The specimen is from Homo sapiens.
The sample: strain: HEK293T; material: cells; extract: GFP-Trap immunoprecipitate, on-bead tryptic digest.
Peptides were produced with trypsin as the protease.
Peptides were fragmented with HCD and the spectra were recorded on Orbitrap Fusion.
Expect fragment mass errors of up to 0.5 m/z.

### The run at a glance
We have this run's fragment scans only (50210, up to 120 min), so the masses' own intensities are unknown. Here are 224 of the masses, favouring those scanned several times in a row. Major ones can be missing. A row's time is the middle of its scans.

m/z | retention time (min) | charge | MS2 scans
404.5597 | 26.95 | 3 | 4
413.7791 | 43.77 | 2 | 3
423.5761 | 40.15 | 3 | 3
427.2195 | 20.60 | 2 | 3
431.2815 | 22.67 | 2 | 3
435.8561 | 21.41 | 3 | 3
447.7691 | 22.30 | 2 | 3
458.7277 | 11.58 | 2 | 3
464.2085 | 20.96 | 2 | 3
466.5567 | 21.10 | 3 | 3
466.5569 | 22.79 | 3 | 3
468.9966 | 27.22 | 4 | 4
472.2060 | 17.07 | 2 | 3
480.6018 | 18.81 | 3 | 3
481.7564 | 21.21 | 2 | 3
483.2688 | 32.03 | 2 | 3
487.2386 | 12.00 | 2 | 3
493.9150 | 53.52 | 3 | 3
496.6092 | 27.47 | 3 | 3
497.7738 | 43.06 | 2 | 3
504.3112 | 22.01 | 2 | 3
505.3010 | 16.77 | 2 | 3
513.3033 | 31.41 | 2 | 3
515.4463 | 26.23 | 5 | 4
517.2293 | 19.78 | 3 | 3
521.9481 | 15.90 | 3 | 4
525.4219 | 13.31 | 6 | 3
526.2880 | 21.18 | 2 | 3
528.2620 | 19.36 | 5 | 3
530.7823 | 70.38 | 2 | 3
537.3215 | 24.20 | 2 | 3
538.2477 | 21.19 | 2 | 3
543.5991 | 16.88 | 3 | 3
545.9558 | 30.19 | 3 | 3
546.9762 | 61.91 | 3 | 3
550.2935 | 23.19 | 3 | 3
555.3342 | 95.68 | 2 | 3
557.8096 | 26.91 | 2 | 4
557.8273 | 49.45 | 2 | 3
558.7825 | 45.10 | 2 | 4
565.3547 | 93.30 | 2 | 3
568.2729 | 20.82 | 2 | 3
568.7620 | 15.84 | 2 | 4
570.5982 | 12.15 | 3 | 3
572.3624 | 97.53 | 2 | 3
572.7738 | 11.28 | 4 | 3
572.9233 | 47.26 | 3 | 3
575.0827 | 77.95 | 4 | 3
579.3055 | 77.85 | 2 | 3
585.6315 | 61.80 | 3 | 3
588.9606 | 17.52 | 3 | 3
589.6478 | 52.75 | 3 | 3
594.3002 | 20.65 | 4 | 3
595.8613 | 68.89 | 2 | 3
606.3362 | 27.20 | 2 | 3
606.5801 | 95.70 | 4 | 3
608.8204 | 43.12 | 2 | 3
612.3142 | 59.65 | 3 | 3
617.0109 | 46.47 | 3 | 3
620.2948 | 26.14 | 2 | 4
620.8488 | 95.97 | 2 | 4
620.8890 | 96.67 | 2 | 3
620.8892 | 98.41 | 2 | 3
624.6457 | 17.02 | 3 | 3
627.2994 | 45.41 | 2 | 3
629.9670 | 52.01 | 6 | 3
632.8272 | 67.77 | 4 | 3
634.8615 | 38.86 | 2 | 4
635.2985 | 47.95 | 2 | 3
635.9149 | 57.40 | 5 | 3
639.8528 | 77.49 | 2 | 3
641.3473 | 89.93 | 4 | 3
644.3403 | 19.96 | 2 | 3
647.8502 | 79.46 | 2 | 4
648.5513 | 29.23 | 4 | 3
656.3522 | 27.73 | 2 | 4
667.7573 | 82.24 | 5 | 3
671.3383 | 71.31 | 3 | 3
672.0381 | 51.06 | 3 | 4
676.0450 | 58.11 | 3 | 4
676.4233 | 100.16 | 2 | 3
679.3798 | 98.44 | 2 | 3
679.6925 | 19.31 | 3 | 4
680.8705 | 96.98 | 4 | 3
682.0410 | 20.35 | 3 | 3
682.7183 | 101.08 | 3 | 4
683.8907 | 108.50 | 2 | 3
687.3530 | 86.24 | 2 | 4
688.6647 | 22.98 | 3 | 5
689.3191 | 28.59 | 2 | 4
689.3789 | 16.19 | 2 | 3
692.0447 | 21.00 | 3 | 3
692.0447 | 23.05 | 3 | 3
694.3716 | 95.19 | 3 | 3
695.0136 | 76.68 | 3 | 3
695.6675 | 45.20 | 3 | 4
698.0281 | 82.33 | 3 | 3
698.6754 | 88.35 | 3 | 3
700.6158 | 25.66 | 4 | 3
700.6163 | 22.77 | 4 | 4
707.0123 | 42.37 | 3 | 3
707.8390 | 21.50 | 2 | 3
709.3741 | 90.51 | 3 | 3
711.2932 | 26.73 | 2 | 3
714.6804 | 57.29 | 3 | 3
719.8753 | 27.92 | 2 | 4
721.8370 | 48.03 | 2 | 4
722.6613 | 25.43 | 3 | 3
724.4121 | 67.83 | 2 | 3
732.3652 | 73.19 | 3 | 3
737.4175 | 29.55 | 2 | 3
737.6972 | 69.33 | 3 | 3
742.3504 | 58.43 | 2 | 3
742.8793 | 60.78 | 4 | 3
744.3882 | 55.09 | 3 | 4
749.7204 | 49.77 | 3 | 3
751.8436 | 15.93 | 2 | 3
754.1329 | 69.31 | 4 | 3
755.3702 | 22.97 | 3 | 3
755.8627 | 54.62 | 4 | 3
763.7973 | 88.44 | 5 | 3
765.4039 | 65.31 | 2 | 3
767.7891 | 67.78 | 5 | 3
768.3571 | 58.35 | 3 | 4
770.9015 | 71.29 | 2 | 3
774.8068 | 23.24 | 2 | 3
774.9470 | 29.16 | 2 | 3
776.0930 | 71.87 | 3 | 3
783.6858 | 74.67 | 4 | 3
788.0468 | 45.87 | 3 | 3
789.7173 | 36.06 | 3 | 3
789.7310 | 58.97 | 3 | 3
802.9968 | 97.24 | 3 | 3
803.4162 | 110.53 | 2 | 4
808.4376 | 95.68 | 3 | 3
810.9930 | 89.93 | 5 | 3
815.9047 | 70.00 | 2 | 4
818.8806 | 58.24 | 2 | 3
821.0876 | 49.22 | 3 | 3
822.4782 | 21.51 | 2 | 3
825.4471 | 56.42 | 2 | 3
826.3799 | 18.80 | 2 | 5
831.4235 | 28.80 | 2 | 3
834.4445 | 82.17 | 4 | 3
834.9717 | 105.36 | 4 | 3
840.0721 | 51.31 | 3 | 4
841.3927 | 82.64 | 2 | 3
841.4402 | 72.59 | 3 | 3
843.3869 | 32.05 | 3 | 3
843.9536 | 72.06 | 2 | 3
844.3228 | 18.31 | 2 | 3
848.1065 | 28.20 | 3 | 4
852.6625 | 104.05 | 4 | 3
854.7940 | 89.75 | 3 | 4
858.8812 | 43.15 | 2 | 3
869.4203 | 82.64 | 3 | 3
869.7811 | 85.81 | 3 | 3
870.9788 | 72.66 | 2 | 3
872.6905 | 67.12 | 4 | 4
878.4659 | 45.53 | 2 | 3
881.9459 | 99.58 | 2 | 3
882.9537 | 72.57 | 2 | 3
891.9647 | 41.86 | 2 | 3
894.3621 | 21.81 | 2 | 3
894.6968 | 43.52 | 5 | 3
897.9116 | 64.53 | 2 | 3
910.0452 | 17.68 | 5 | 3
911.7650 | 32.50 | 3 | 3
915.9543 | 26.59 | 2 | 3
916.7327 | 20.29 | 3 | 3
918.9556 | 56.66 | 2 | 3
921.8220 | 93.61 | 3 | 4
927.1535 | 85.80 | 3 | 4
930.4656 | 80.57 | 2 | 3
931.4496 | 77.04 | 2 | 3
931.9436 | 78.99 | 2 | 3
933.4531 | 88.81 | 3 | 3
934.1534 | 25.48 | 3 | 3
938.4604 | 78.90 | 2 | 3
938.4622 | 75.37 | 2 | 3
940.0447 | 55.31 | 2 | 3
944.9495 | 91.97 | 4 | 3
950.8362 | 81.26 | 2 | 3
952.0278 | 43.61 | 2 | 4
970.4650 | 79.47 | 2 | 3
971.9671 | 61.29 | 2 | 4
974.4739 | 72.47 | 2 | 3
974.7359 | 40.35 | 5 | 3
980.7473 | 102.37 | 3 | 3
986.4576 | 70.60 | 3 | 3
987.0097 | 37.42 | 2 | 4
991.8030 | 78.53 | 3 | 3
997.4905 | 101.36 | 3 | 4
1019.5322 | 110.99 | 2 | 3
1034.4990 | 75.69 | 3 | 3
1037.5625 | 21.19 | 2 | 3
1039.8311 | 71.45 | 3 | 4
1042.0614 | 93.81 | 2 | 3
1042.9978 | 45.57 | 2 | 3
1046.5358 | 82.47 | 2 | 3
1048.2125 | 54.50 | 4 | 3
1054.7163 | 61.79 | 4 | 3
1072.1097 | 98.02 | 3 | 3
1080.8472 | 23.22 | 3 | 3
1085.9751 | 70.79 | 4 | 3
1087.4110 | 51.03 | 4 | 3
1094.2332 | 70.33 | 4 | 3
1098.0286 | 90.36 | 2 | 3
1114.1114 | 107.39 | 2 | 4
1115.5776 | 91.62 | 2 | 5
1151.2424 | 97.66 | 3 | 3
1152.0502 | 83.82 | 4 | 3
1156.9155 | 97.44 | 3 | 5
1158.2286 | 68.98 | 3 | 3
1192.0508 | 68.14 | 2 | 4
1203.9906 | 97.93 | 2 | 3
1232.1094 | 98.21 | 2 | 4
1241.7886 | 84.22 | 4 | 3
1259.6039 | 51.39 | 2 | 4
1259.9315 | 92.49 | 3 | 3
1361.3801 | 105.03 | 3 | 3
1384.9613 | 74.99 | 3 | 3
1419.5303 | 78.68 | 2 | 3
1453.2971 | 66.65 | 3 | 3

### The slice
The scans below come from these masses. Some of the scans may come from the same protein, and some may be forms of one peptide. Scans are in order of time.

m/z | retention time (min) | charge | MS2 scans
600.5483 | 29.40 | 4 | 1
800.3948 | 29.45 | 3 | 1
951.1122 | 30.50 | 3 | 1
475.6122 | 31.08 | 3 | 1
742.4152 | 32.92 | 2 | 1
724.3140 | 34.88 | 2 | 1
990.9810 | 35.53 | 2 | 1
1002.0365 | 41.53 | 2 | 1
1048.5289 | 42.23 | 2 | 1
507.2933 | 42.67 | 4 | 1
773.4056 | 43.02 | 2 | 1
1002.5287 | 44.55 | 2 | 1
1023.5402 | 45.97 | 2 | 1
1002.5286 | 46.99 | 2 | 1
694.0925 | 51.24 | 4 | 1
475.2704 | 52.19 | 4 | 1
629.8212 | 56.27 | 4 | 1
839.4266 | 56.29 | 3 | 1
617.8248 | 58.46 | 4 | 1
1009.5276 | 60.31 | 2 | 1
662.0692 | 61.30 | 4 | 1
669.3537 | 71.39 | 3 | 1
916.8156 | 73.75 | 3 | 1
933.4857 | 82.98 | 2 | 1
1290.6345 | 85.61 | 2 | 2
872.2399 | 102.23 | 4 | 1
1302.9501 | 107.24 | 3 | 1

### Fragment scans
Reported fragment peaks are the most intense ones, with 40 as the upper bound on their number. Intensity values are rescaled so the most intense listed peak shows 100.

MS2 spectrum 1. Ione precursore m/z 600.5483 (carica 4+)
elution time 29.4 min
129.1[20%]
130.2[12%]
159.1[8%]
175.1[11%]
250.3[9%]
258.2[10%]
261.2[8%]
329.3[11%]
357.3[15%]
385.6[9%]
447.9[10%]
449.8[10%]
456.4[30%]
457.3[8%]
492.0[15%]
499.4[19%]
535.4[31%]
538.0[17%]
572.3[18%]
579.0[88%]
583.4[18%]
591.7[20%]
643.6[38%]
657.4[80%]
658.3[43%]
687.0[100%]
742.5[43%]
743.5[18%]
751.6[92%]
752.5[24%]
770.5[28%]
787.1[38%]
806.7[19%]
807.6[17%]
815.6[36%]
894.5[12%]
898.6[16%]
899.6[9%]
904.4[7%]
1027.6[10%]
Sequence: RVTWNLQESESSAPAEDRAPR
Estimated confidence: 0.99
Annotated peaks:
ion	m/z
W immonium	159.1
y(1)	175.1
y(4)(2+)	250.3
a(3) or b(5)(2+)	329.3
b(3)	357.3
b(7)(2+)	449.8
y(8)(2+)	456.4
y(9)(2+)	492.0
y(4)	499.4
y(10)(2+)	535.4
y(11)(2+)	579.0
y(12)(2+)	643.6
b(5)	657.4
b(5) iso1	658.3
y(13)(2+)	687.0
y(14)(2+)	751.6
b(6)	770.5
y(15)-18(2+)	806.7
y(15)(2+)	815.6
y(8)-17	894.5
b(7)	898.6
b(7) iso1	899.6
b(8)	1027.6

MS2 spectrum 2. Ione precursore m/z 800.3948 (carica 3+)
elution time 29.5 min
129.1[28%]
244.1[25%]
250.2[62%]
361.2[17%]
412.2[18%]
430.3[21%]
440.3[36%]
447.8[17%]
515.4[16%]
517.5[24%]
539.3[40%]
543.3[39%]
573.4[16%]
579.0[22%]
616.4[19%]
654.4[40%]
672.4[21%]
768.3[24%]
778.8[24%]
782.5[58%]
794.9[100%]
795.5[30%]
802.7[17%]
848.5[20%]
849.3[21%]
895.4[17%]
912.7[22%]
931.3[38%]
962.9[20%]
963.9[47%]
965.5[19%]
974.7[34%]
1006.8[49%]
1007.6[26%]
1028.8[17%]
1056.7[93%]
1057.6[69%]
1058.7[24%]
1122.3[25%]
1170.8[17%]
Sequence: RVTWNLQESESSAPAEDRAPR
Estimated confidence: 0.90
Annotated peaks:
ion	m/z
y(4)(2+)	250.2
a(4)	515.4
b(4)	543.3
y(11)(2+)	579.0
y(9)-17	965.5
b(18)(2+)	1028.8
y(20)(2+)	1122.3

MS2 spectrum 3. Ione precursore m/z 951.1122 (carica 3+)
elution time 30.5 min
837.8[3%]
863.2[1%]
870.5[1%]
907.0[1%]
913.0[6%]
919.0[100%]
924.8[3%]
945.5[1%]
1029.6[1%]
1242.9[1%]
Sequence: LRGAVAAEGAS[Phospho]DTEREEPTESQGLAAR
Estimated confidence: 0.35
Lower-ranked matches: LRGAVAAEGASDT[Phospho]EREEPTESQGLAAR (0.05)
The doubt is over which residue is modified.
Annotated peaks (best match):
ion	m/z
y(15)(2+)	837.8
precursor-98(3+)	919.0

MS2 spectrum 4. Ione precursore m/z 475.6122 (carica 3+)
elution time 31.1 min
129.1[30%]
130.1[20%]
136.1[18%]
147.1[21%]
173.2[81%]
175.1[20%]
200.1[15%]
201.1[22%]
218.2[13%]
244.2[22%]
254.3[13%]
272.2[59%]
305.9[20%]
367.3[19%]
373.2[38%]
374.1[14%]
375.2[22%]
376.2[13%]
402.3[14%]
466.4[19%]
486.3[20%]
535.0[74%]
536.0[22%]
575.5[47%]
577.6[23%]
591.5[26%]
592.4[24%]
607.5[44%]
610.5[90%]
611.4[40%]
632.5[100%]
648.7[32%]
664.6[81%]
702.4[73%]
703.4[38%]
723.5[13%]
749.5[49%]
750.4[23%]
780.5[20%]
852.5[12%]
Sequence: RTDISELPRIPK
Estimated confidence: 0.99
Annotated peaks:
ion	m/z
a(1) or y(1)-18	129.1
y(1)	147.1
y(2)	244.2
y(5)(2+)	305.9
b(3)	373.2
b(4)	486.3
b(9)(2+)	535.0
b(10)(2+)	591.5
y(5)	610.5
y(5) iso1	611.4
b(6)	702.4
b(6) iso1	703.4
y(6)	723.5
y(7)	852.5

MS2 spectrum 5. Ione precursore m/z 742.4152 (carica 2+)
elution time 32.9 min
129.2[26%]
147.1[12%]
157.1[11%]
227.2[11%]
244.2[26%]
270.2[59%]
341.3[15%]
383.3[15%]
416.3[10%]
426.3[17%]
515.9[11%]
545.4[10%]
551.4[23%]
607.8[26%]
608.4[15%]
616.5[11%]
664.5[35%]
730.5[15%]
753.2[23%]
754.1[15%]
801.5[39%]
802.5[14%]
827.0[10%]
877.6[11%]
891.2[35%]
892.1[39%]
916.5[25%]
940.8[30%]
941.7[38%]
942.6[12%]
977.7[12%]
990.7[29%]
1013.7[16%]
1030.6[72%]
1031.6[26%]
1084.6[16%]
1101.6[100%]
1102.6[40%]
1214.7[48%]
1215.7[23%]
Sequence: GVILANDANAERLK
Estimated confidence: 0.99
Annotated peaks:
ion	m/z
a(2) or y(1)-18	129.2
y(1)	147.1
b(2)	157.1
b(3)	270.2
b(4)	383.3
y(3)	416.3
a(5)	426.3
y(9)(2+)	515.9
y(4)	545.4
b(6)-17 or y(10)(2+)	551.4
y(11)(2+)	607.8
y(5)	616.5
y(12)(2+)	664.5
y(6)	730.5
y(7)	801.5
y(7) iso1	802.5
y(8)	916.5
y(9)	1030.6
y(9) iso1	1031.6
y(10)-17	1084.6
y(10)	1101.6
y(10) iso1	1102.6
y(11)	1214.7
y(11) iso1	1215.7

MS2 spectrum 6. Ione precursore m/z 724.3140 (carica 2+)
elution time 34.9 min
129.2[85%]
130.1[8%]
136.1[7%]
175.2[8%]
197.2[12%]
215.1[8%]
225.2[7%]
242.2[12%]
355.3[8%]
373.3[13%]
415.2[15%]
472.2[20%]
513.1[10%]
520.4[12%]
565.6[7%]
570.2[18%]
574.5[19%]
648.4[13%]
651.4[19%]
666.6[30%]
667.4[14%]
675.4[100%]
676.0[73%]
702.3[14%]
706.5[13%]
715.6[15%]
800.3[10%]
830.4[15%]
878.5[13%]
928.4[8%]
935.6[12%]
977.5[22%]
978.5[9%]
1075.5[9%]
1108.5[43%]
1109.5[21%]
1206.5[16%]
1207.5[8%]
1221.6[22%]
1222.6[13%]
Sequence: KLMFKTEGPDS[Phospho]D
Estimated confidence: 0.95
Annotated peaks:
ion	m/z
b(2)-17	225.2
b(2)	242.2
b(3)-18	355.3
b(3)	373.3
y(4)-98	415.2
y(5)-98	472.2
y(4)	513.1
b(4)	520.4
b(10)-18(2+)	565.6
y(5)	570.2
b(10)(2+)	574.5
b(5)	648.4
y(11)-18(2+)	651.4
precursor-98(2+)	675.4
y(7)-98	702.3
precursor-18(2+)	715.6
y(7)	800.3
y(8)-98	830.4
b(7)	878.5
y(8)	928.4
b(8)	935.6
y(9)-98	977.5
y(9)-98 iso1	978.5
y(9)	1075.5
y(10)-98	1108.5
y(10)-98 iso1	1109.5
y(10)	1206.5
y(10) iso1	1207.5
y(11)-98	1221.6
y(11)-98 iso1	1222.6

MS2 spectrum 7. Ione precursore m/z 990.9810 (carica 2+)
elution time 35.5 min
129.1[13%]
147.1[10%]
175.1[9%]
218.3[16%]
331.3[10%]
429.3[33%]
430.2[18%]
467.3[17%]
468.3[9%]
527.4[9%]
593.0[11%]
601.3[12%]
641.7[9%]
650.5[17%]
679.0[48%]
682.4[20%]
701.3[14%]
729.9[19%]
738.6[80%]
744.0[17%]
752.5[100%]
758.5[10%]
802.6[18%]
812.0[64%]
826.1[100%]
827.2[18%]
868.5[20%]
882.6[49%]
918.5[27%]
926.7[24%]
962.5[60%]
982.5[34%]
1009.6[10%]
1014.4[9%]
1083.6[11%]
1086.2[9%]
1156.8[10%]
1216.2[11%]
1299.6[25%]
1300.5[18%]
Sequence: RFYPHTHNMDGFFIAK
Estimated confidence: 0.99
Annotated peaks:
ion	m/z
a(1) or y(1)-18	129.1
y(1)	147.1
y(2)	218.3
y(3)	331.3
b(3)	467.3
b(8)(2+)	527.4
b(9)(2+)	593.0
b(10)(2+)	650.5
b(11)(2+)	679.0
y(6)	682.4
b(5)	701.3
b(12)(2+)	752.5
b(13)(2+)	826.1
b(14)(2+)	882.6
b(10)	1299.6
b(10) iso1	1300.5

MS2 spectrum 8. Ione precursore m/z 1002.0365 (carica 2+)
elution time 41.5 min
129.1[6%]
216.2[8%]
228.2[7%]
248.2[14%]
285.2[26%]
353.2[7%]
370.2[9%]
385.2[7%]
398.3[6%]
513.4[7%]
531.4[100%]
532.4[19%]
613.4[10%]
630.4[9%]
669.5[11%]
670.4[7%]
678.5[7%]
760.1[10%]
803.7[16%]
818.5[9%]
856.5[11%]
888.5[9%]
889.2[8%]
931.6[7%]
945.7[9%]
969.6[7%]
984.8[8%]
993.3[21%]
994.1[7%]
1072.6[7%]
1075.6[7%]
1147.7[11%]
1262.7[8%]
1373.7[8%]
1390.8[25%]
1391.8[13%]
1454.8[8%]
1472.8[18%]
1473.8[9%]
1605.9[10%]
Sequence: LNGISKGADSELSTVPSVTK
Estimated confidence: 0.99
Annotated peaks:
ion	m/z
y(1)-18	129.1
b(2)	228.2
y(2)	248.2
b(3)	285.2
a(4)	370.2
b(4)	398.3
y(5)-18	513.4
y(5)	531.4
y(5) iso1	532.4
b(6)	613.4
y(6)	630.4
b(7)	670.4
b(14)-18(2+)	678.5
y(15)(2+)	760.1
y(16)(2+)	803.7
y(8)	818.5
b(9)	856.5
y(18)(2+)	888.5
y(9)	931.6
y(19)(2+)	945.7
precursor-18(2+)	993.3
b(11)	1072.6
y(11)	1147.7
y(12)	1262.7
y(14)	1390.8
y(14) iso1	1391.8
b(15)-18	1454.8
b(15)	1472.8
b(15) iso1	1473.8
y(16)	1605.9

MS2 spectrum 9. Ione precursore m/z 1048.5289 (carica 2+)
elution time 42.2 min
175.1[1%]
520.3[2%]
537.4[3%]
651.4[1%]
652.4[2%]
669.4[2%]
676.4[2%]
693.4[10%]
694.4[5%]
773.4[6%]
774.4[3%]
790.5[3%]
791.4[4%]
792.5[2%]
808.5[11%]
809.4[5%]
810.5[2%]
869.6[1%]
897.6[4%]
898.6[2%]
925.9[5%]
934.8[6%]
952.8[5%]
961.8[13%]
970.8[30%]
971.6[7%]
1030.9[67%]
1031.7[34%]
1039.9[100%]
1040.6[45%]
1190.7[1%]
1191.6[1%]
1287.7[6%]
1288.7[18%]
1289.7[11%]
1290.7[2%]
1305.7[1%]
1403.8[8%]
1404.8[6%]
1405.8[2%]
Sequence: VEGNLRVEYLDDRNTFR
Estimated confidence: 0.99
Annotated peaks:
ion	m/z
y(4)-17	520.3
y(4)	537.4
b(6)-18	651.4
b(6)-17	652.4
b(6)	669.4
y(5)-17	676.4
y(5)	693.4
y(5) iso1	694.4
y(6)-18	790.5
y(6)-17	791.4
y(6)	808.5
y(6) iso1	809.4
b(8)	897.6
b(8) iso1	898.6
y(15)(2+)	934.8
b(16)(2+)	961.8
precursor-18(2+)	1039.9
b(11)	1288.7
b(11) iso1	1289.7
b(12)	1403.8
b(12) iso1	1404.8

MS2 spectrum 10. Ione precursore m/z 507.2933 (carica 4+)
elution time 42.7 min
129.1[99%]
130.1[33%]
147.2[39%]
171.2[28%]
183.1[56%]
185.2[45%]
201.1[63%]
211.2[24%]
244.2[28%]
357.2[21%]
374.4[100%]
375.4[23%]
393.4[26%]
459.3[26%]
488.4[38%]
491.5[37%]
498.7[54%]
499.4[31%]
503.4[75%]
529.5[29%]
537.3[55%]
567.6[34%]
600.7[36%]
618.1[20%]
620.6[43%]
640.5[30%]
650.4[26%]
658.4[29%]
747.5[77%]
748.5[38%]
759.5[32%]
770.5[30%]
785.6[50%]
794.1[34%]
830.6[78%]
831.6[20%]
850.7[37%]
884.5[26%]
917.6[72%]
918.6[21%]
Sequence: KVVLDTMKNIHPIYNIK
Estimated confidence: 0.99
Annotated peaks:
ion	m/z
y(1)-18	129.1
y(1)	147.2
b(2)-17	211.2
y(3)-17	357.2
y(3)	374.4
y(3) iso1	375.4
y(12)(3+)	491.5
y(8)(2+)	499.4
y(4)	537.3
y(14)(3+)	567.6
y(15)(3+)	600.7
y(10)(2+)	620.6
b(11)(2+)	640.5
y(5)	650.4
y(6)	747.5
y(6) iso1	748.5
b(7)-17	770.5
y(13)(2+)	794.1
y(14)(2+)	850.7
y(7)	884.5

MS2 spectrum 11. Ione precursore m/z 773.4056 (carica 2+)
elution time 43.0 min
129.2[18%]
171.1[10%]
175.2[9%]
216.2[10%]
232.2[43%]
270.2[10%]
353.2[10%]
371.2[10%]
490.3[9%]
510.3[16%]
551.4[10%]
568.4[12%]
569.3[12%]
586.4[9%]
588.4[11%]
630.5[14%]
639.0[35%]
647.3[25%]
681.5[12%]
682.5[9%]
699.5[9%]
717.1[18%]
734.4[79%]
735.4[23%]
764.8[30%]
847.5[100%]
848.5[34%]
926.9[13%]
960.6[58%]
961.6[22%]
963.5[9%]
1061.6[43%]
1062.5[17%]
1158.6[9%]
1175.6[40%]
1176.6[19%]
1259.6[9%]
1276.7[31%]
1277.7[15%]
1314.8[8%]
Sequence: LGVTNTIISHYDGR
Estimated confidence: 0.99
Annotated peaks:
ion	m/z
b(2)	171.1
y(1)	175.2
y(2)	232.2
b(3)	270.2
b(4)-18	353.2
b(4)	371.2
y(4)	510.3
b(6)-18	568.4
b(6)	586.4
y(10)(2+)	588.4
y(11)(2+)	639.0
y(5)	647.3
b(7)-18	681.5
b(7)	699.5
y(13)(2+)	717.1
y(6)	734.4
y(6) iso1	735.4
precursor-18(2+)	764.8
y(7)	847.5
y(7) iso1	848.5
y(8)	960.6
y(8) iso1	961.6
y(9)	1061.6
y(9) iso1	1062.5
y(10)-17	1158.6
y(10)	1175.6
y(10) iso1	1176.6
y(11)-17	1259.6
y(11)	1276.7
y(11) iso1	1277.7
b(12)	1314.8

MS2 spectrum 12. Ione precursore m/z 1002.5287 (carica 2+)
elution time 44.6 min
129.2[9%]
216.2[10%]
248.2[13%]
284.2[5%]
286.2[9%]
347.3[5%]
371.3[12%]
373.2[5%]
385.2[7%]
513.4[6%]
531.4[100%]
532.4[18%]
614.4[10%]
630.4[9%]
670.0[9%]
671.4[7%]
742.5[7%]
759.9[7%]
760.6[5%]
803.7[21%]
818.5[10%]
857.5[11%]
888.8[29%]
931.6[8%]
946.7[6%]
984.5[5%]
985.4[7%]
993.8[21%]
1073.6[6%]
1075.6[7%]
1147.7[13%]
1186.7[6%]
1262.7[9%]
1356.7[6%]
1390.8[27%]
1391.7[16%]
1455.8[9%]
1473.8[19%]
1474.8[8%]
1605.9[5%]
Against scan 8, the neutral mass is about 0.98 Da heavier. The peaks in common include that scan's y(9), y(11), y(12), y(14), y(15)(2+), y(16), y(16)(2+) and y(18)(2+).
Sequence: LN[Deamidated]GISKGADSELSTVPSVTK
Estimated confidence: 0.95
Annotated peaks:
ion	m/z
y(1)-18	129.2
y(2)	248.2
b(3)	286.2
y(3)	347.3
a(4)	371.3
y(5)-18	513.4
y(5)	531.4
y(5) iso1	532.4
b(6)	614.4
y(6)	630.4
b(7)	671.4
b(8)	742.5
y(15)(2+)	759.9
y(16)(2+)	803.7
y(8)	818.5
b(9)	857.5
y(18)(2+)	888.8
y(9)	931.6
precursor-18(2+)	993.8
b(11)	1073.6
y(11)	1147.7
b(12)	1186.7
y(12)	1262.7
b(14)-18	1356.7
y(14)	1390.8
y(14) iso1	1391.7
b(15)-18	1455.8
b(15)	1473.8
b(15) iso1	1474.8
y(16)	1605.9

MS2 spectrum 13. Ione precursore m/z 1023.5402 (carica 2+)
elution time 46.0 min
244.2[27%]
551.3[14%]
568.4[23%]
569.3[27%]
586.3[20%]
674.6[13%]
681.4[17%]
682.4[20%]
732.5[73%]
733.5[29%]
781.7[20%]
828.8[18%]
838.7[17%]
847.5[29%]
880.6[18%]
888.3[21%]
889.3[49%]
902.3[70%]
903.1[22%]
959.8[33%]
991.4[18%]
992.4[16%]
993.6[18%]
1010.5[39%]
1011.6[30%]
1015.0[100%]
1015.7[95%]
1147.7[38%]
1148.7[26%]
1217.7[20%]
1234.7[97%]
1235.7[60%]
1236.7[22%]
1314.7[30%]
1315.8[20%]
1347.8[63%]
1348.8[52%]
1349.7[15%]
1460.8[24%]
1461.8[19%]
Compared with scan 11, the neutral mass is about 500.27 Da heavier. Shared peaks include that scan's b(6) and b(12). Moved by the same mass: scan 11's y(2) to 732.5 (y(6) here), y(4) to 1010.5 (y(8) here), y(5) to 1147.7 (y(9) here), y(6) to 1234.7 (y(10) here), y(7) to 1347.8 (y(11) here).
Sequence: LGVTNTIISHYDGRQFPK
Estimated confidence: 0.99
Annotated peaks:
ion	m/z
y(2)	244.2
b(6)-18	568.4
b(6)-17	569.3
b(6)	586.3
y(11)(2+)	674.6
b(7)-18	681.4
b(7)-17	682.4
y(6)	732.5
y(6) iso1	733.5
y(13)(2+)	781.7
b(15)(2+)	828.8
y(14)(2+)	838.7
y(7)	847.5
y(15)(2+)	889.3
b(16)(2+)	902.3
y(8)-17	993.6
y(8)	1010.5
y(8) iso1	1011.6
precursor-18(2+)	1015.0
y(9)	1147.7
y(9) iso1	1148.7
y(10)-17	1217.7
y(10)	1234.7
y(10) iso1	1235.7
b(12)	1314.7
b(12) iso1	1315.8
y(11)	1347.8
y(11) iso1	1348.8
y(12)	1460.8
y(12) iso1	1461.8

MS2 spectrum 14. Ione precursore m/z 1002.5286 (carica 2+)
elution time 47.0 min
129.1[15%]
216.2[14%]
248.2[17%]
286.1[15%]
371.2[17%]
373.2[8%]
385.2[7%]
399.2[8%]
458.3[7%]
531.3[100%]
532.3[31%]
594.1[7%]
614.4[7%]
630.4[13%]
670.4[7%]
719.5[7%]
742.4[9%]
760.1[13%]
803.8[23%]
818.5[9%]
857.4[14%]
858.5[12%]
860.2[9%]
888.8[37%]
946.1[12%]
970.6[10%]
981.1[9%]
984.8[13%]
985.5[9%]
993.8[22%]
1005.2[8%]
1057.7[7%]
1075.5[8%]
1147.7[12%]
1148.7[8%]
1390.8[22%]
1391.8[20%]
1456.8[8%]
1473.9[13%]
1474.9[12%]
Same precursor as scan 12, but 2 min later. Shared peaks include that scan's y(5), y(6), y(8), y(11), y(14), y(15)(2+), y(16)(2+) and y(18)(2+).
Sequence: LN[Deamidated]GISKGADSELSTVPSVTK
Estimated confidence: 0.98
Annotated peaks:
ion	m/z
y(1)-18	129.1
y(2)	248.2
b(3)	286.1
a(4)	371.2
b(4)	399.2
a(5)	458.3
y(5)	531.3
y(5) iso1	532.3
b(12)(2+)	594.1
b(6)	614.4
y(6)	630.4
b(8)	742.4
y(15)(2+)	760.1
y(16)(2+)	803.8
y(8)	818.5
b(9)	857.4
y(17)(2+)	860.2
y(18)(2+)	888.8
y(19)(2+)	946.1
precursor-18(2+)	993.8
y(11)	1147.7
y(11) iso1	1148.7
y(14)	1390.8
y(14) iso1	1391.8
b(15)-17	1456.8
b(15)	1473.9
b(15) iso1	1474.9

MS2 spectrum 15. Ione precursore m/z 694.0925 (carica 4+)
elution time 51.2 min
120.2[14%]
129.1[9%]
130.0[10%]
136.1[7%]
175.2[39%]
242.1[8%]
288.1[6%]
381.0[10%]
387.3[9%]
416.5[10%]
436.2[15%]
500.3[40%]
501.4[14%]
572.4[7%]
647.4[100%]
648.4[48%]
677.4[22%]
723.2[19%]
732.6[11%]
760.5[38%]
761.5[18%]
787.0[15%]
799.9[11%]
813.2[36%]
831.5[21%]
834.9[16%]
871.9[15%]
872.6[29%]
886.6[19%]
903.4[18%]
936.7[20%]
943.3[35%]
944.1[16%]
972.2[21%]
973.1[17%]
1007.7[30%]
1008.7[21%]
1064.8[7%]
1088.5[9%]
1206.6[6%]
Sequence: RTELFIAAEGIHTGQFVYC[Glutathione]GKK
Estimated confidence: 0.85
Annotated peaks:
ion	m/z
F immonium	120.2
a(1) or y(1)-18	129.1
Y immonium	136.1
b(6)(2+)	381.0
b(3)	387.3
b(7)(2+)	416.5
b(4)	500.3
b(4) iso1	501.4
b(5)	647.4
b(5) iso1	648.4
a(6)	732.6
b(6)	760.5
b(6) iso1	761.5
y(11)(2+)	787.0
b(15)(2+)	813.2
b(7)	831.5
y(13)(2+)	871.9
b(16)(2+)	886.6
y(5)	903.4
y(14)(2+)	936.7
y(15)(2+)	972.2
y(16)(2+)	1007.7
b(10)	1088.5

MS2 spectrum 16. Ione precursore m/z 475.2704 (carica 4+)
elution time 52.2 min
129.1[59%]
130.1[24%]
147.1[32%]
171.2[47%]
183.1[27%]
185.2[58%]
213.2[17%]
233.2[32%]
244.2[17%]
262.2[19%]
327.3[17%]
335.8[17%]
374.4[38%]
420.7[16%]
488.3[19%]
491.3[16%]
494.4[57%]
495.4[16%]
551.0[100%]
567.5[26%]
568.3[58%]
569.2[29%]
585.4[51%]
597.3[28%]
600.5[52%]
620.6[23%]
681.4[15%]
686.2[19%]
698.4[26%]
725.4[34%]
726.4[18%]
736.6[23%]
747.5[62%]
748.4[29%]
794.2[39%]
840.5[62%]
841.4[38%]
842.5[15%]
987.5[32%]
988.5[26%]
Compared with scan 10, the neutral mass is about 128.09 Da lighter. The peaks in common include that scan's y(1), y(3), y(6), y(10)(2+), y(13)(2+) and y(15)(3+).
Sequence: VVLDTMKNIHPIYNIK
Estimated confidence: 0.99
Annotated peaks:
ion	m/z
y(1)-18	129.1
y(1)	147.1
a(2)	171.2
y(3)	374.4
b(10)-18(2+) or y(14)(3+)	567.5
y(15)(3+)	600.5
y(10)(2+)	620.6
b(12)(2+)	681.4
y(11)(2+)	686.2
y(12)(2+)	736.6
y(6)	747.5
y(6) iso1	748.4
y(13)(2+)	794.2

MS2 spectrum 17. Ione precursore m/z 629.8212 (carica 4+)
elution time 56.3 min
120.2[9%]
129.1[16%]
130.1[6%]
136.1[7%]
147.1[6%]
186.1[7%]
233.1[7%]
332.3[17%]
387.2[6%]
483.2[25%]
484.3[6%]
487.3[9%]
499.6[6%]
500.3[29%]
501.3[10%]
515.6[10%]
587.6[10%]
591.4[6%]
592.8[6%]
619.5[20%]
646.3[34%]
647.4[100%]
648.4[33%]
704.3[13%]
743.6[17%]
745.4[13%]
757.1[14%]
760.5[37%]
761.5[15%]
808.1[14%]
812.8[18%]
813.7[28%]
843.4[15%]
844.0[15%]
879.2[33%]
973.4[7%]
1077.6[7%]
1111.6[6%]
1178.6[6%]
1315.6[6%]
Against scan 15, the neutral mass is about 257.09 Da lighter. Shared peaks include that scan's b(3), b(4), b(5), b(6) and b(15)(2+). Moved by the same mass, divided by the ion's charge: scan 15's y(5) to 646.3, y(13)(2+) to 743.6, y(14)(2+) to 808.1, y(15)(2+) to 843.4, y(16)(2+) to 879.2.
Sequence: RTELFIAAEGIHTGQFVYC[Trioxidation]GKK
Estimated confidence: 0.90
Annotated peaks:
ion	m/z
F immonium	120.2
y(1)-18 or a(1)	129.1
Y immonium	136.1
y(1)	147.1
y(3)	332.3
b(3)	387.2
y(4)	483.2
y(4) iso1	484.3
b(14)(3+)	499.6
b(4)	500.3
b(4) iso1	501.3
b(16)(3+)	591.4
a(5)	619.5
y(5)	646.3
b(5)	647.4
b(5) iso1	648.4
y(13)(2+)	743.6
y(6)	745.4
b(6)	760.5
b(6) iso1	761.5
y(14)(2+)	808.1
b(15)(2+)	812.8
y(15)(2+)	843.4
y(16)(2+)	879.2
y(9)	1077.6
y(10)	1178.6
y(11)	1315.6

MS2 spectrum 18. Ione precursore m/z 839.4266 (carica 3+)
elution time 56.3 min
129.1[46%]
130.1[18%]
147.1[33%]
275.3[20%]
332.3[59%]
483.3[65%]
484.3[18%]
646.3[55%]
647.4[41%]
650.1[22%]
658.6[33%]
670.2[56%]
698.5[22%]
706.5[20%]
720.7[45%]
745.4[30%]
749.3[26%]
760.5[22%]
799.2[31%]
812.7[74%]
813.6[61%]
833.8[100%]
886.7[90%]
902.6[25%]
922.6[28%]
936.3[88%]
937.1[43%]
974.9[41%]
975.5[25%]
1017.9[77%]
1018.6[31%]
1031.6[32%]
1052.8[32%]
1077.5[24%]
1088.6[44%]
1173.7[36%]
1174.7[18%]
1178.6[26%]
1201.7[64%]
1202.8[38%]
The same neutral mass as scan 17, at another charge and at about the same time. Shared peaks include scan 17's b(15)(2+), y(1), y(3), y(4), y(5), y(6), y(9) and y(10).
Sequence: RTELFIAAEGIHTGQFVYC[Trioxidation]GKK
Estimated confidence: 0.90
Annotated peaks:
ion	m/z
a(1) or y(1)-18	129.1
y(1)	147.1
y(2)	275.3
y(3)	332.3
y(4)	483.3
y(4) iso1	484.3
y(5)	646.3
y(11)(2+)	658.6
b(12)(2+)	670.2
b(13)(2+)	720.7
y(6)	745.4
b(14)(2+)	749.3
b(6)	760.5
b(15)(2+)	812.7
precursor-18(3+)	833.8
b(16)(2+)	886.7
b(8)	902.6
b(17)(2+)	936.3
b(18)(2+)	1017.9
b(9)	1031.6
y(9)	1077.5
b(10)	1088.6
y(10)	1178.6
b(11)	1201.7
b(11) iso1	1202.8

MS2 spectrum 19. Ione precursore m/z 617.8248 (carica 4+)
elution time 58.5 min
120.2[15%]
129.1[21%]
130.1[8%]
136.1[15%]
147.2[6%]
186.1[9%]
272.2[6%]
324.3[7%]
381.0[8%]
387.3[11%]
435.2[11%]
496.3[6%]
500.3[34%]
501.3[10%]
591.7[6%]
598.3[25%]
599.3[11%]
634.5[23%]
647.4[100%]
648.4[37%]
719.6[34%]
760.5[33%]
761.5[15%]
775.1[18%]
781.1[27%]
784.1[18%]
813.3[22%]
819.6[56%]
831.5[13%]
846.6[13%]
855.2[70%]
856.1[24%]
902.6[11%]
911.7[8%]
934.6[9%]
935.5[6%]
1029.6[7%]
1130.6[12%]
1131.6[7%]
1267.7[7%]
Compared with scan 17, the neutral mass is about 47.99 Da lighter. Recurring here: scan 17's b(3), b(4), b(5), b(6), b(15)(2+) and y(1). Moved by the same mass: scan 17's y(4) to 435.2, y(5) to 598.3, y(9) to 1029.6, y(10) to 1130.6, y(11) to 1267.7.
Sequence: RTELFIAAEGIHTGQFVYCGKK
Estimated confidence: 0.99
Annotated peaks:
ion	m/z
F immonium	120.2
a(1) or y(1)-18	129.1
Y immonium	136.1
y(1)	147.2
b(5)(2+)	324.3
b(6)(2+)	381.0
b(3)	387.3
y(4)	435.2
b(4)	500.3
b(4) iso1	501.3
y(5)	598.3
y(5) iso1	599.3
y(11)(2+)	634.5
b(5)	647.4
b(5) iso1	648.4
y(13)(2+)	719.6
b(6)	760.5
b(6) iso1	761.5
y(14)-18(2+) or b(21)(3+)	775.1
y(14)(2+)	784.1
b(15)(2+)	813.3
y(15)(2+)	819.6
b(7)	831.5
y(16)(2+)	855.2
b(8)	902.6
y(17)(2+)	911.7
y(9)	1029.6
y(10)	1130.6
y(10) iso1	1131.6
y(11)	1267.7

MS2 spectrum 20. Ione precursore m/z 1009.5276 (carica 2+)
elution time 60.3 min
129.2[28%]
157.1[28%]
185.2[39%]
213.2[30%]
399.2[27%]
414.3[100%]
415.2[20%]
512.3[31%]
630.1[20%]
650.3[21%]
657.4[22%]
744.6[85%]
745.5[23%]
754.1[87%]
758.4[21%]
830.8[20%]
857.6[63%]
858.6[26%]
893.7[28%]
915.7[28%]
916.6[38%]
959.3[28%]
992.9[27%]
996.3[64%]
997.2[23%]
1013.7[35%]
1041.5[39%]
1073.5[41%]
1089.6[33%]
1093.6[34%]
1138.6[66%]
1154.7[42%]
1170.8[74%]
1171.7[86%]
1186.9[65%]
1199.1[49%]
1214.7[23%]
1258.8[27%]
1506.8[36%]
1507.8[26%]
Sequence: VLLDAPC[Trioxidation]SGTGVISKDPAVK
Estimated confidence: 0.85
Annotated peaks:
ion	m/z
y(1)-18	129.2
a(2)	185.2
b(2)	213.2
y(4)	414.3
y(4) iso1	415.2
b(5)	512.3
y(13)(2+)	630.1
y(6)	657.4
y(7)	744.6
y(7) iso1	745.5
y(15)(2+)	754.1
y(8)	857.6
y(8) iso1	858.6
y(10)	1013.7
y(12)-17	1154.7
y(12)	1171.7
y(13)	1258.8
y(15)	1506.8
y(15) iso1	1507.8

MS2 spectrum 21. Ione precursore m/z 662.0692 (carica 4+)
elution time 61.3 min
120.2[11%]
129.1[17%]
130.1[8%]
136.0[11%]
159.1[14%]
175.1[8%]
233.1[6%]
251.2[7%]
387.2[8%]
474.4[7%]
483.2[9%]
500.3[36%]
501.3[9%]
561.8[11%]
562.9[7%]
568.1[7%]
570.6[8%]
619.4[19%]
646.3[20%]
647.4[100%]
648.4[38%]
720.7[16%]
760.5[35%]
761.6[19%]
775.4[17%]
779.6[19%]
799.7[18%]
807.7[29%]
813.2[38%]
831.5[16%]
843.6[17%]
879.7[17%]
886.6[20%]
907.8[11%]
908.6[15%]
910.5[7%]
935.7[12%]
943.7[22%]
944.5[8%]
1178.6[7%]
Relative to scan 15, this peptide measures about 128.09 Da lighter. Shared peaks include scan 15's b(3), b(4), b(5), b(6), b(7), b(15)(2+) and b(16)(2+). Shifted by that mass, divided by the ion's charge: scan 15's y(5) to 775.4 (y(4) here), y(13)(2+) to 807.7 (y(12)(2+) here), y(15)(2+) to 907.8 (y(14)(2+) here), y(16)(2+) to 943.7 (y(15)(2+) here).
Sequence: RTELFIAAEGIHTGQFVYC[Glutathione]GK
Estimated confidence: 0.85
Annotated peaks:
ion	m/z
F immonium	120.2
a(1) or y(1)-18	129.1
Y immonium	136.0
b(3)	387.2
b(4)	500.3
b(4) iso1	501.3
a(5)	619.4
b(5)	647.4
b(5) iso1	648.4
b(13)(2+)	720.7
b(6)	760.5
b(6) iso1	761.6
y(4)	775.4
y(11)(2+)	779.6
y(12)(2+)	807.7
b(15)(2+)	813.2
b(7)	831.5
b(16)(2+)	886.6
y(14)(2+)	907.8
y(15)(2+)	943.7

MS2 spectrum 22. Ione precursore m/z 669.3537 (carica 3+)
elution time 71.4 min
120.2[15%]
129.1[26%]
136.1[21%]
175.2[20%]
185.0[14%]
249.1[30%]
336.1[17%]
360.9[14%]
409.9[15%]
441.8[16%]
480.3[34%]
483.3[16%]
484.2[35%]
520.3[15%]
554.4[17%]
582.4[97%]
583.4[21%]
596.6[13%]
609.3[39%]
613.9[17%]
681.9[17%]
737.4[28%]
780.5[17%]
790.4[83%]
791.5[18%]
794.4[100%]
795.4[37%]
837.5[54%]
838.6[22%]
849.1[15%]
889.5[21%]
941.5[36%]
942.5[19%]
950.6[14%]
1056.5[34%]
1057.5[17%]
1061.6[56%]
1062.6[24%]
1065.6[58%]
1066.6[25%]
Sequence: NVRLVPTGLDFGQEGFTR
Estimated confidence: 0.99
Annotated peaks:
ion	m/z
F immonium	120.2
y(1)	175.2
y(4)	480.3
b(4)	483.3
a(5)	554.4
b(5)	582.4
b(5) iso1	583.4
y(5)	609.3
y(11)(2+)	613.9
y(6)	737.4
b(7)	780.5
y(7)	794.4
y(7) iso1	795.4
b(8)	837.5
b(8) iso1	838.6
y(8)	941.5
y(8) iso1	942.5
b(9)	950.6
y(9)	1056.5
y(9) iso1	1057.5
b(10)	1065.6
b(10) iso1	1066.6

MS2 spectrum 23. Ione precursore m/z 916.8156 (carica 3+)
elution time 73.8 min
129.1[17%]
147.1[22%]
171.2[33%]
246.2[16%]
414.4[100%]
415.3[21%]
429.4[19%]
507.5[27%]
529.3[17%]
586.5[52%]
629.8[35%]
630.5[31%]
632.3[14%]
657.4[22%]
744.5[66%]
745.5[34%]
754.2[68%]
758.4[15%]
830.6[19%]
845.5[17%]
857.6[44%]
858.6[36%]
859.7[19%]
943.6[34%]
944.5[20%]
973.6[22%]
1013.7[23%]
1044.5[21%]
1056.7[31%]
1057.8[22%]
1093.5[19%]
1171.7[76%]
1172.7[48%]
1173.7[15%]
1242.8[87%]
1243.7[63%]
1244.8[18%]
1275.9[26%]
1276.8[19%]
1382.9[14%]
Sequence: VVGGFDRVLLDAPC[Trioxidation]SGTGVISKDPAVK
Estimated confidence: 0.45
Annotated peaks:
ion	m/z
y(1)-18	129.1
y(1)	147.1
a(2)	171.2
y(2)	246.2
y(4)	414.4
y(4) iso1	415.3
y(8)(2+)	429.4
y(10)(2+)	507.5
y(5)	529.3
b(11)(2+) or y(12)(2+)	586.5
y(13)(2+)	629.8
y(6)	657.4
y(7)	744.5
y(7) iso1	745.5
y(15)(2+)	754.2
b(8)	830.6
y(8)	857.6
b(9)	943.6
b(9) iso1	944.5
y(10)	1013.7
b(10)	1056.7
b(10) iso1	1057.8
y(12) or b(11)	1171.7
b(12)	1242.8
b(12) iso1	1243.7
y(25)(2+)	1275.9

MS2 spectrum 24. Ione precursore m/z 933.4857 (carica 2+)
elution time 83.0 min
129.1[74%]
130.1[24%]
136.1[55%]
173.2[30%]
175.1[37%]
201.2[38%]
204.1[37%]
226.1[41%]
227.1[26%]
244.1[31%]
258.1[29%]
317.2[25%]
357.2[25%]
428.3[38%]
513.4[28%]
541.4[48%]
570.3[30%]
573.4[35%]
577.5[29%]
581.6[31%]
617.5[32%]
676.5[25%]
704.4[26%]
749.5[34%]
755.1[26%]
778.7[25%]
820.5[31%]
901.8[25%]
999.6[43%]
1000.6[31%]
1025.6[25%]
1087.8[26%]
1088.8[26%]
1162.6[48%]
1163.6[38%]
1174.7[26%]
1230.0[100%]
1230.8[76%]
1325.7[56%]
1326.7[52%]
Sequence: KDLAIYYSYGDFLLGK
Estimated confidence: 0.99
Annotated peaks:
ion	m/z
y(1)-18	129.1
Y immonium	136.1
y(2)	204.1
b(2)-18	226.1
b(2)	244.1
y(3)	317.2
b(3)	357.2
b(4)	428.3
a(5)	513.4
b(5)	541.4
y(5)	577.5
a(6)	676.5
b(6)	704.4
y(7)	749.5
y(9)	999.6
y(9) iso1	1000.6
y(10)	1162.6
y(10) iso1	1163.6
b(10)	1174.7
y(11)	1325.7
y(11) iso1	1326.7

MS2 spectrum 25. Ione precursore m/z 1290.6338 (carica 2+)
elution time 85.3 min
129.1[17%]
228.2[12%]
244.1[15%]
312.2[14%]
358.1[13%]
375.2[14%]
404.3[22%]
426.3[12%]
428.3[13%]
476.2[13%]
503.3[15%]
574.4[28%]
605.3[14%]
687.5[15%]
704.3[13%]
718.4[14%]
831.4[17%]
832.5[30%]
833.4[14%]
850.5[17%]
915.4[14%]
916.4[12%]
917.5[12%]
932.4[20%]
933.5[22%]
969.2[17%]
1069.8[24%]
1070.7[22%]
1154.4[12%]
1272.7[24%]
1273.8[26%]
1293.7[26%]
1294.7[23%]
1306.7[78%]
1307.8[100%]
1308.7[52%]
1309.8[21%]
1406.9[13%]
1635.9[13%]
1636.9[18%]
Sequence: NENPVDYTVQIPPSTTYAITPMK with an M+1 precursor
Estimated confidence: 0.45
Lower-ranked matches: NENPVDYTVQ[Deamidated]IPPSTTYAITPMK (0.30)
Deamidation and a 13C precursor both add about 1 Da.
Annotated peaks (best match):
ion	m/z
y(1)-18	129.1
b(2)	244.1
b(3)	358.1
y(3)	375.2
y(4)	476.2
y(11)(2+)	605.3
b(7)	832.5
b(7) iso1	833.4
b(8)-18	915.4
b(8)	933.5
b(11)	1273.8
y(12)	1306.7

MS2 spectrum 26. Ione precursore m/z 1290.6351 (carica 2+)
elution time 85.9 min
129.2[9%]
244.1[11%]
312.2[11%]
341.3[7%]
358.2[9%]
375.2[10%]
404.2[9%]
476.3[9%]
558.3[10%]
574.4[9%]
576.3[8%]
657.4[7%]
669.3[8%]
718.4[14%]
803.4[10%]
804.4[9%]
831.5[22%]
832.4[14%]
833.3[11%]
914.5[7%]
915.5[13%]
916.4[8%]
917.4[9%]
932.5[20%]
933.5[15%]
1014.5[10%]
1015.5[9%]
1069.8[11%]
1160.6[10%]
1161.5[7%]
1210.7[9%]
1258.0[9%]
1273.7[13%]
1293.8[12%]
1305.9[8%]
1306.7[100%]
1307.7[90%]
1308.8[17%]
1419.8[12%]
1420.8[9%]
Sequence: NENPVDYTVQIPPSTTYAITPMK with an M+1 precursor
Estimated confidence: 0.85
Annotated peaks:
ion	m/z
y(1)-18	129.2
b(2)	244.1
b(3)-17	341.3
b(3)	358.2
y(3)	375.2
y(4)	476.3
b(6)	669.3
b(7)	832.4
b(8)-18	915.5
b(9)-18	1014.5
b(10)	1160.6
b(10) iso1	1161.5
b(11)	1273.7
y(12)	1306.7
y(12) iso1	1307.7
y(13)	1419.8
y(13) iso1	1420.8

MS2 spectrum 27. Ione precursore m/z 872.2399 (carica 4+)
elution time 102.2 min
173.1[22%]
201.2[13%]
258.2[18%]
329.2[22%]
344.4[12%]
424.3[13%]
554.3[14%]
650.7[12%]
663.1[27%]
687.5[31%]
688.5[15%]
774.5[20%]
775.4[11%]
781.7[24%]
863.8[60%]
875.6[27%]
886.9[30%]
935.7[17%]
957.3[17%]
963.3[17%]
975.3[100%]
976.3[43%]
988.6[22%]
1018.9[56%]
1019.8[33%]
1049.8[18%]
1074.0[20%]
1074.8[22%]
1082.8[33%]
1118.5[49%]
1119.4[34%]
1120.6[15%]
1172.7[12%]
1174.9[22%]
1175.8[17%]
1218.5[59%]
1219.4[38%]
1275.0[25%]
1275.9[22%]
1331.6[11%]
Sequence: SLGALTGPQLLSLAQSPAGSHVLDAILTSPSVTRK
Estimated confidence: 0.99
Annotated peaks:
ion	m/z
a(2)	173.1
b(2)	201.2
b(3)	258.2
b(4)	329.2
y(6)(2+)	344.4
b(5)-18	424.3
y(19)(3+)	650.7
y(6)	687.5
y(6) iso1	688.5
y(7)	774.5
y(7) iso1	775.4
y(8)	875.6
y(28)(3+)	963.3
y(19)(2+)	975.3
y(9)	988.6
y(20)(2+)	1018.9
y(21)(2+)	1082.8
y(22)(2+)	1118.5
y(11)	1172.7
y(23)(2+)	1174.9
y(24)(2+)	1218.5
y(25)(2+)	1275.0
y(26)(2+)	1331.6

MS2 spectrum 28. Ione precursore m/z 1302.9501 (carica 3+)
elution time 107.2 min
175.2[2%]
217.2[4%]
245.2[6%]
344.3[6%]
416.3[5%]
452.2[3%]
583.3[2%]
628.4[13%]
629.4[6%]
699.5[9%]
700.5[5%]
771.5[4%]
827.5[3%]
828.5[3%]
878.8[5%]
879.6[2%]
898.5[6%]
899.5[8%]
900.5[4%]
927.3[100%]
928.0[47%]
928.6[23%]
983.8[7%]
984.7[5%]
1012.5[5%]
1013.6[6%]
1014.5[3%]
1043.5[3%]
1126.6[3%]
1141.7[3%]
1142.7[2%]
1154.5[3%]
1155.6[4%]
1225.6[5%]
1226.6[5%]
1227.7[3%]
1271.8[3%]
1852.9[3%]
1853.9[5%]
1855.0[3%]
Sequence: VEEADGGLQINVDEEPFVLPPAGEMEQDAQAPDLQR
Estimated confidence: 0.90
Annotated peaks:
ion	m/z
y(1)	175.2
y(3)	416.3
b(6)-18	583.3
y(5)	628.4
y(5) iso1	629.4
y(6)	699.5
y(6) iso1	700.5
b(8)	771.5
y(7)	827.5
y(8)	898.5
b(9)	899.5
b(9) iso1	900.5
y(17)(2+)	927.3
y(18)(2+)	983.8
b(10)	1012.5
y(9)	1013.6
y(9) iso1	1014.5
b(11)	1126.6
y(10)	1141.7
b(12)	1225.6
y(17)	1852.9

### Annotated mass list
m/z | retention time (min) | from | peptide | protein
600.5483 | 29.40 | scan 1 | RVTWNLQESESSAPAEDRAPR | PHRF1
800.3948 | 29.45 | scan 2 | RVTWNLQESESSAPAEDRAPR | PHRF1
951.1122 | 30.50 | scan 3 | LRGAVAAEGAS[Phospho]DTEREEPTESQGLAAR (only a guess) | PHRF1, if the peptide is right
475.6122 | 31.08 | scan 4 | RTDISELPRIPK | PHRF1
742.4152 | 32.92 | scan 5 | GVILANDANAERLK | NOP2
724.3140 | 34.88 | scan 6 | KLMFKTEGPDS[Phospho]D | TP53
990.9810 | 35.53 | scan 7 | RFYPHTHNMDGFFIAK | NOP2
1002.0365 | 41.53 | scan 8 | LNGISKGADSELSTVPSVTK | NOP2
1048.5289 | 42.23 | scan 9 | VEGNLRVEYLDDRNTFR | TP53
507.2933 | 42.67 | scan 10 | KVVLDTMKNIHPIYNIK | KRR1
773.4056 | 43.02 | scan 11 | LGVTNTIISHYDGR | NOP2
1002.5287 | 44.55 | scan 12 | LN[Deamidated]GISKGADSELSTVPSVTK | NOP2
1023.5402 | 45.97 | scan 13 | LGVTNTIISHYDGRQFPK | NOP2
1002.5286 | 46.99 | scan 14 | LN[Deamidated]GISKGADSELSTVPSVTK | NOP2
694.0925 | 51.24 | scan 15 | RTELFIAAEGIHTGQFVYC[Glutathione]GKK | RPL8
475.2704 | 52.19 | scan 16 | VVLDTMKNIHPIYNIK | KRR1
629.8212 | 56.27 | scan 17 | RTELFIAAEGIHTGQFVYC[Trioxidation]GKK | RPL8
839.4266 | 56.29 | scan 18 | RTELFIAAEGIHTGQFVYC[Trioxidation]GKK | RPL8
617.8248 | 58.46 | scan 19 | RTELFIAAEGIHTGQFVYCGKK | RPL8
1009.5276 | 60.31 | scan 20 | VLLDAPC[Trioxidation]SGTGVISKDPAVK | NOP2
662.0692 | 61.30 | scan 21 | RTELFIAAEGIHTGQFVYC[Glutathione]GK | RPL8
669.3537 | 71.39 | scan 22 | NVRLVPTGLDFGQEGFTR | NOP2
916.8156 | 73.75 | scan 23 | VVGGFDRVLLDAPC[Trioxidation]SGTGVISKDPAVK (only a guess) | NOP2, if the peptide is right
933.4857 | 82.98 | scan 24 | KDLAIYYSYGDFLLGK | NOP2
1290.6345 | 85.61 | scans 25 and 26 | NENPVDYTVQIPPSTTYAITPMK with an M+1 precursor | ILF3
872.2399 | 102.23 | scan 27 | SLGALTGPQLLSLAQSPAGSHVLDAILTSPSVTRK | NOP9
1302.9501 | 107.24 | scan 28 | VEEADGGLQINVDEEPFVLPPAGEMEQDAQAPDLQR | NOP2

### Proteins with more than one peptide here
- Scans 1, 2 and 4: 2 peptides of PHD and RING finger domain-containing protein 1 (PHRF1, Q9P1Y6). These scans cover residues 673-684 and 1402-1422 of its 1649 residues. Scan 3 may belong here too.
- Scans 5, 7, 8, 11, 12, 13, 14, 20, 22, 24 and 28: 9 peptides of 28S rRNA (cytosine(4447)-C(5))-methyltransferase (NOP2, P46087). These scans cover residues 203-238, 272-287, 410-423, 432-449, 457-476, 536-553, 568-583 and 650-669 of its 812 residues. Scan 23 may belong here too.
- Scans 6 and 9: 2 peptides of Cellular tumor antigen p53 (TP53, P04637). These scans cover residues 197-213 and 382-393 of its 393 residues.
- Scans 10 and 16: 2 peptides of KRR1 small subunit processome component homolog (KRR1, Q13601). These scans cover residues 204-220 of its 381 residues.
- Scans 15, 17, 18, 19 and 21: 2 peptides of Large ribosomal subunit protein uL2 (RPL8, P62917). These scans cover residues 72-93 of its 257 residues.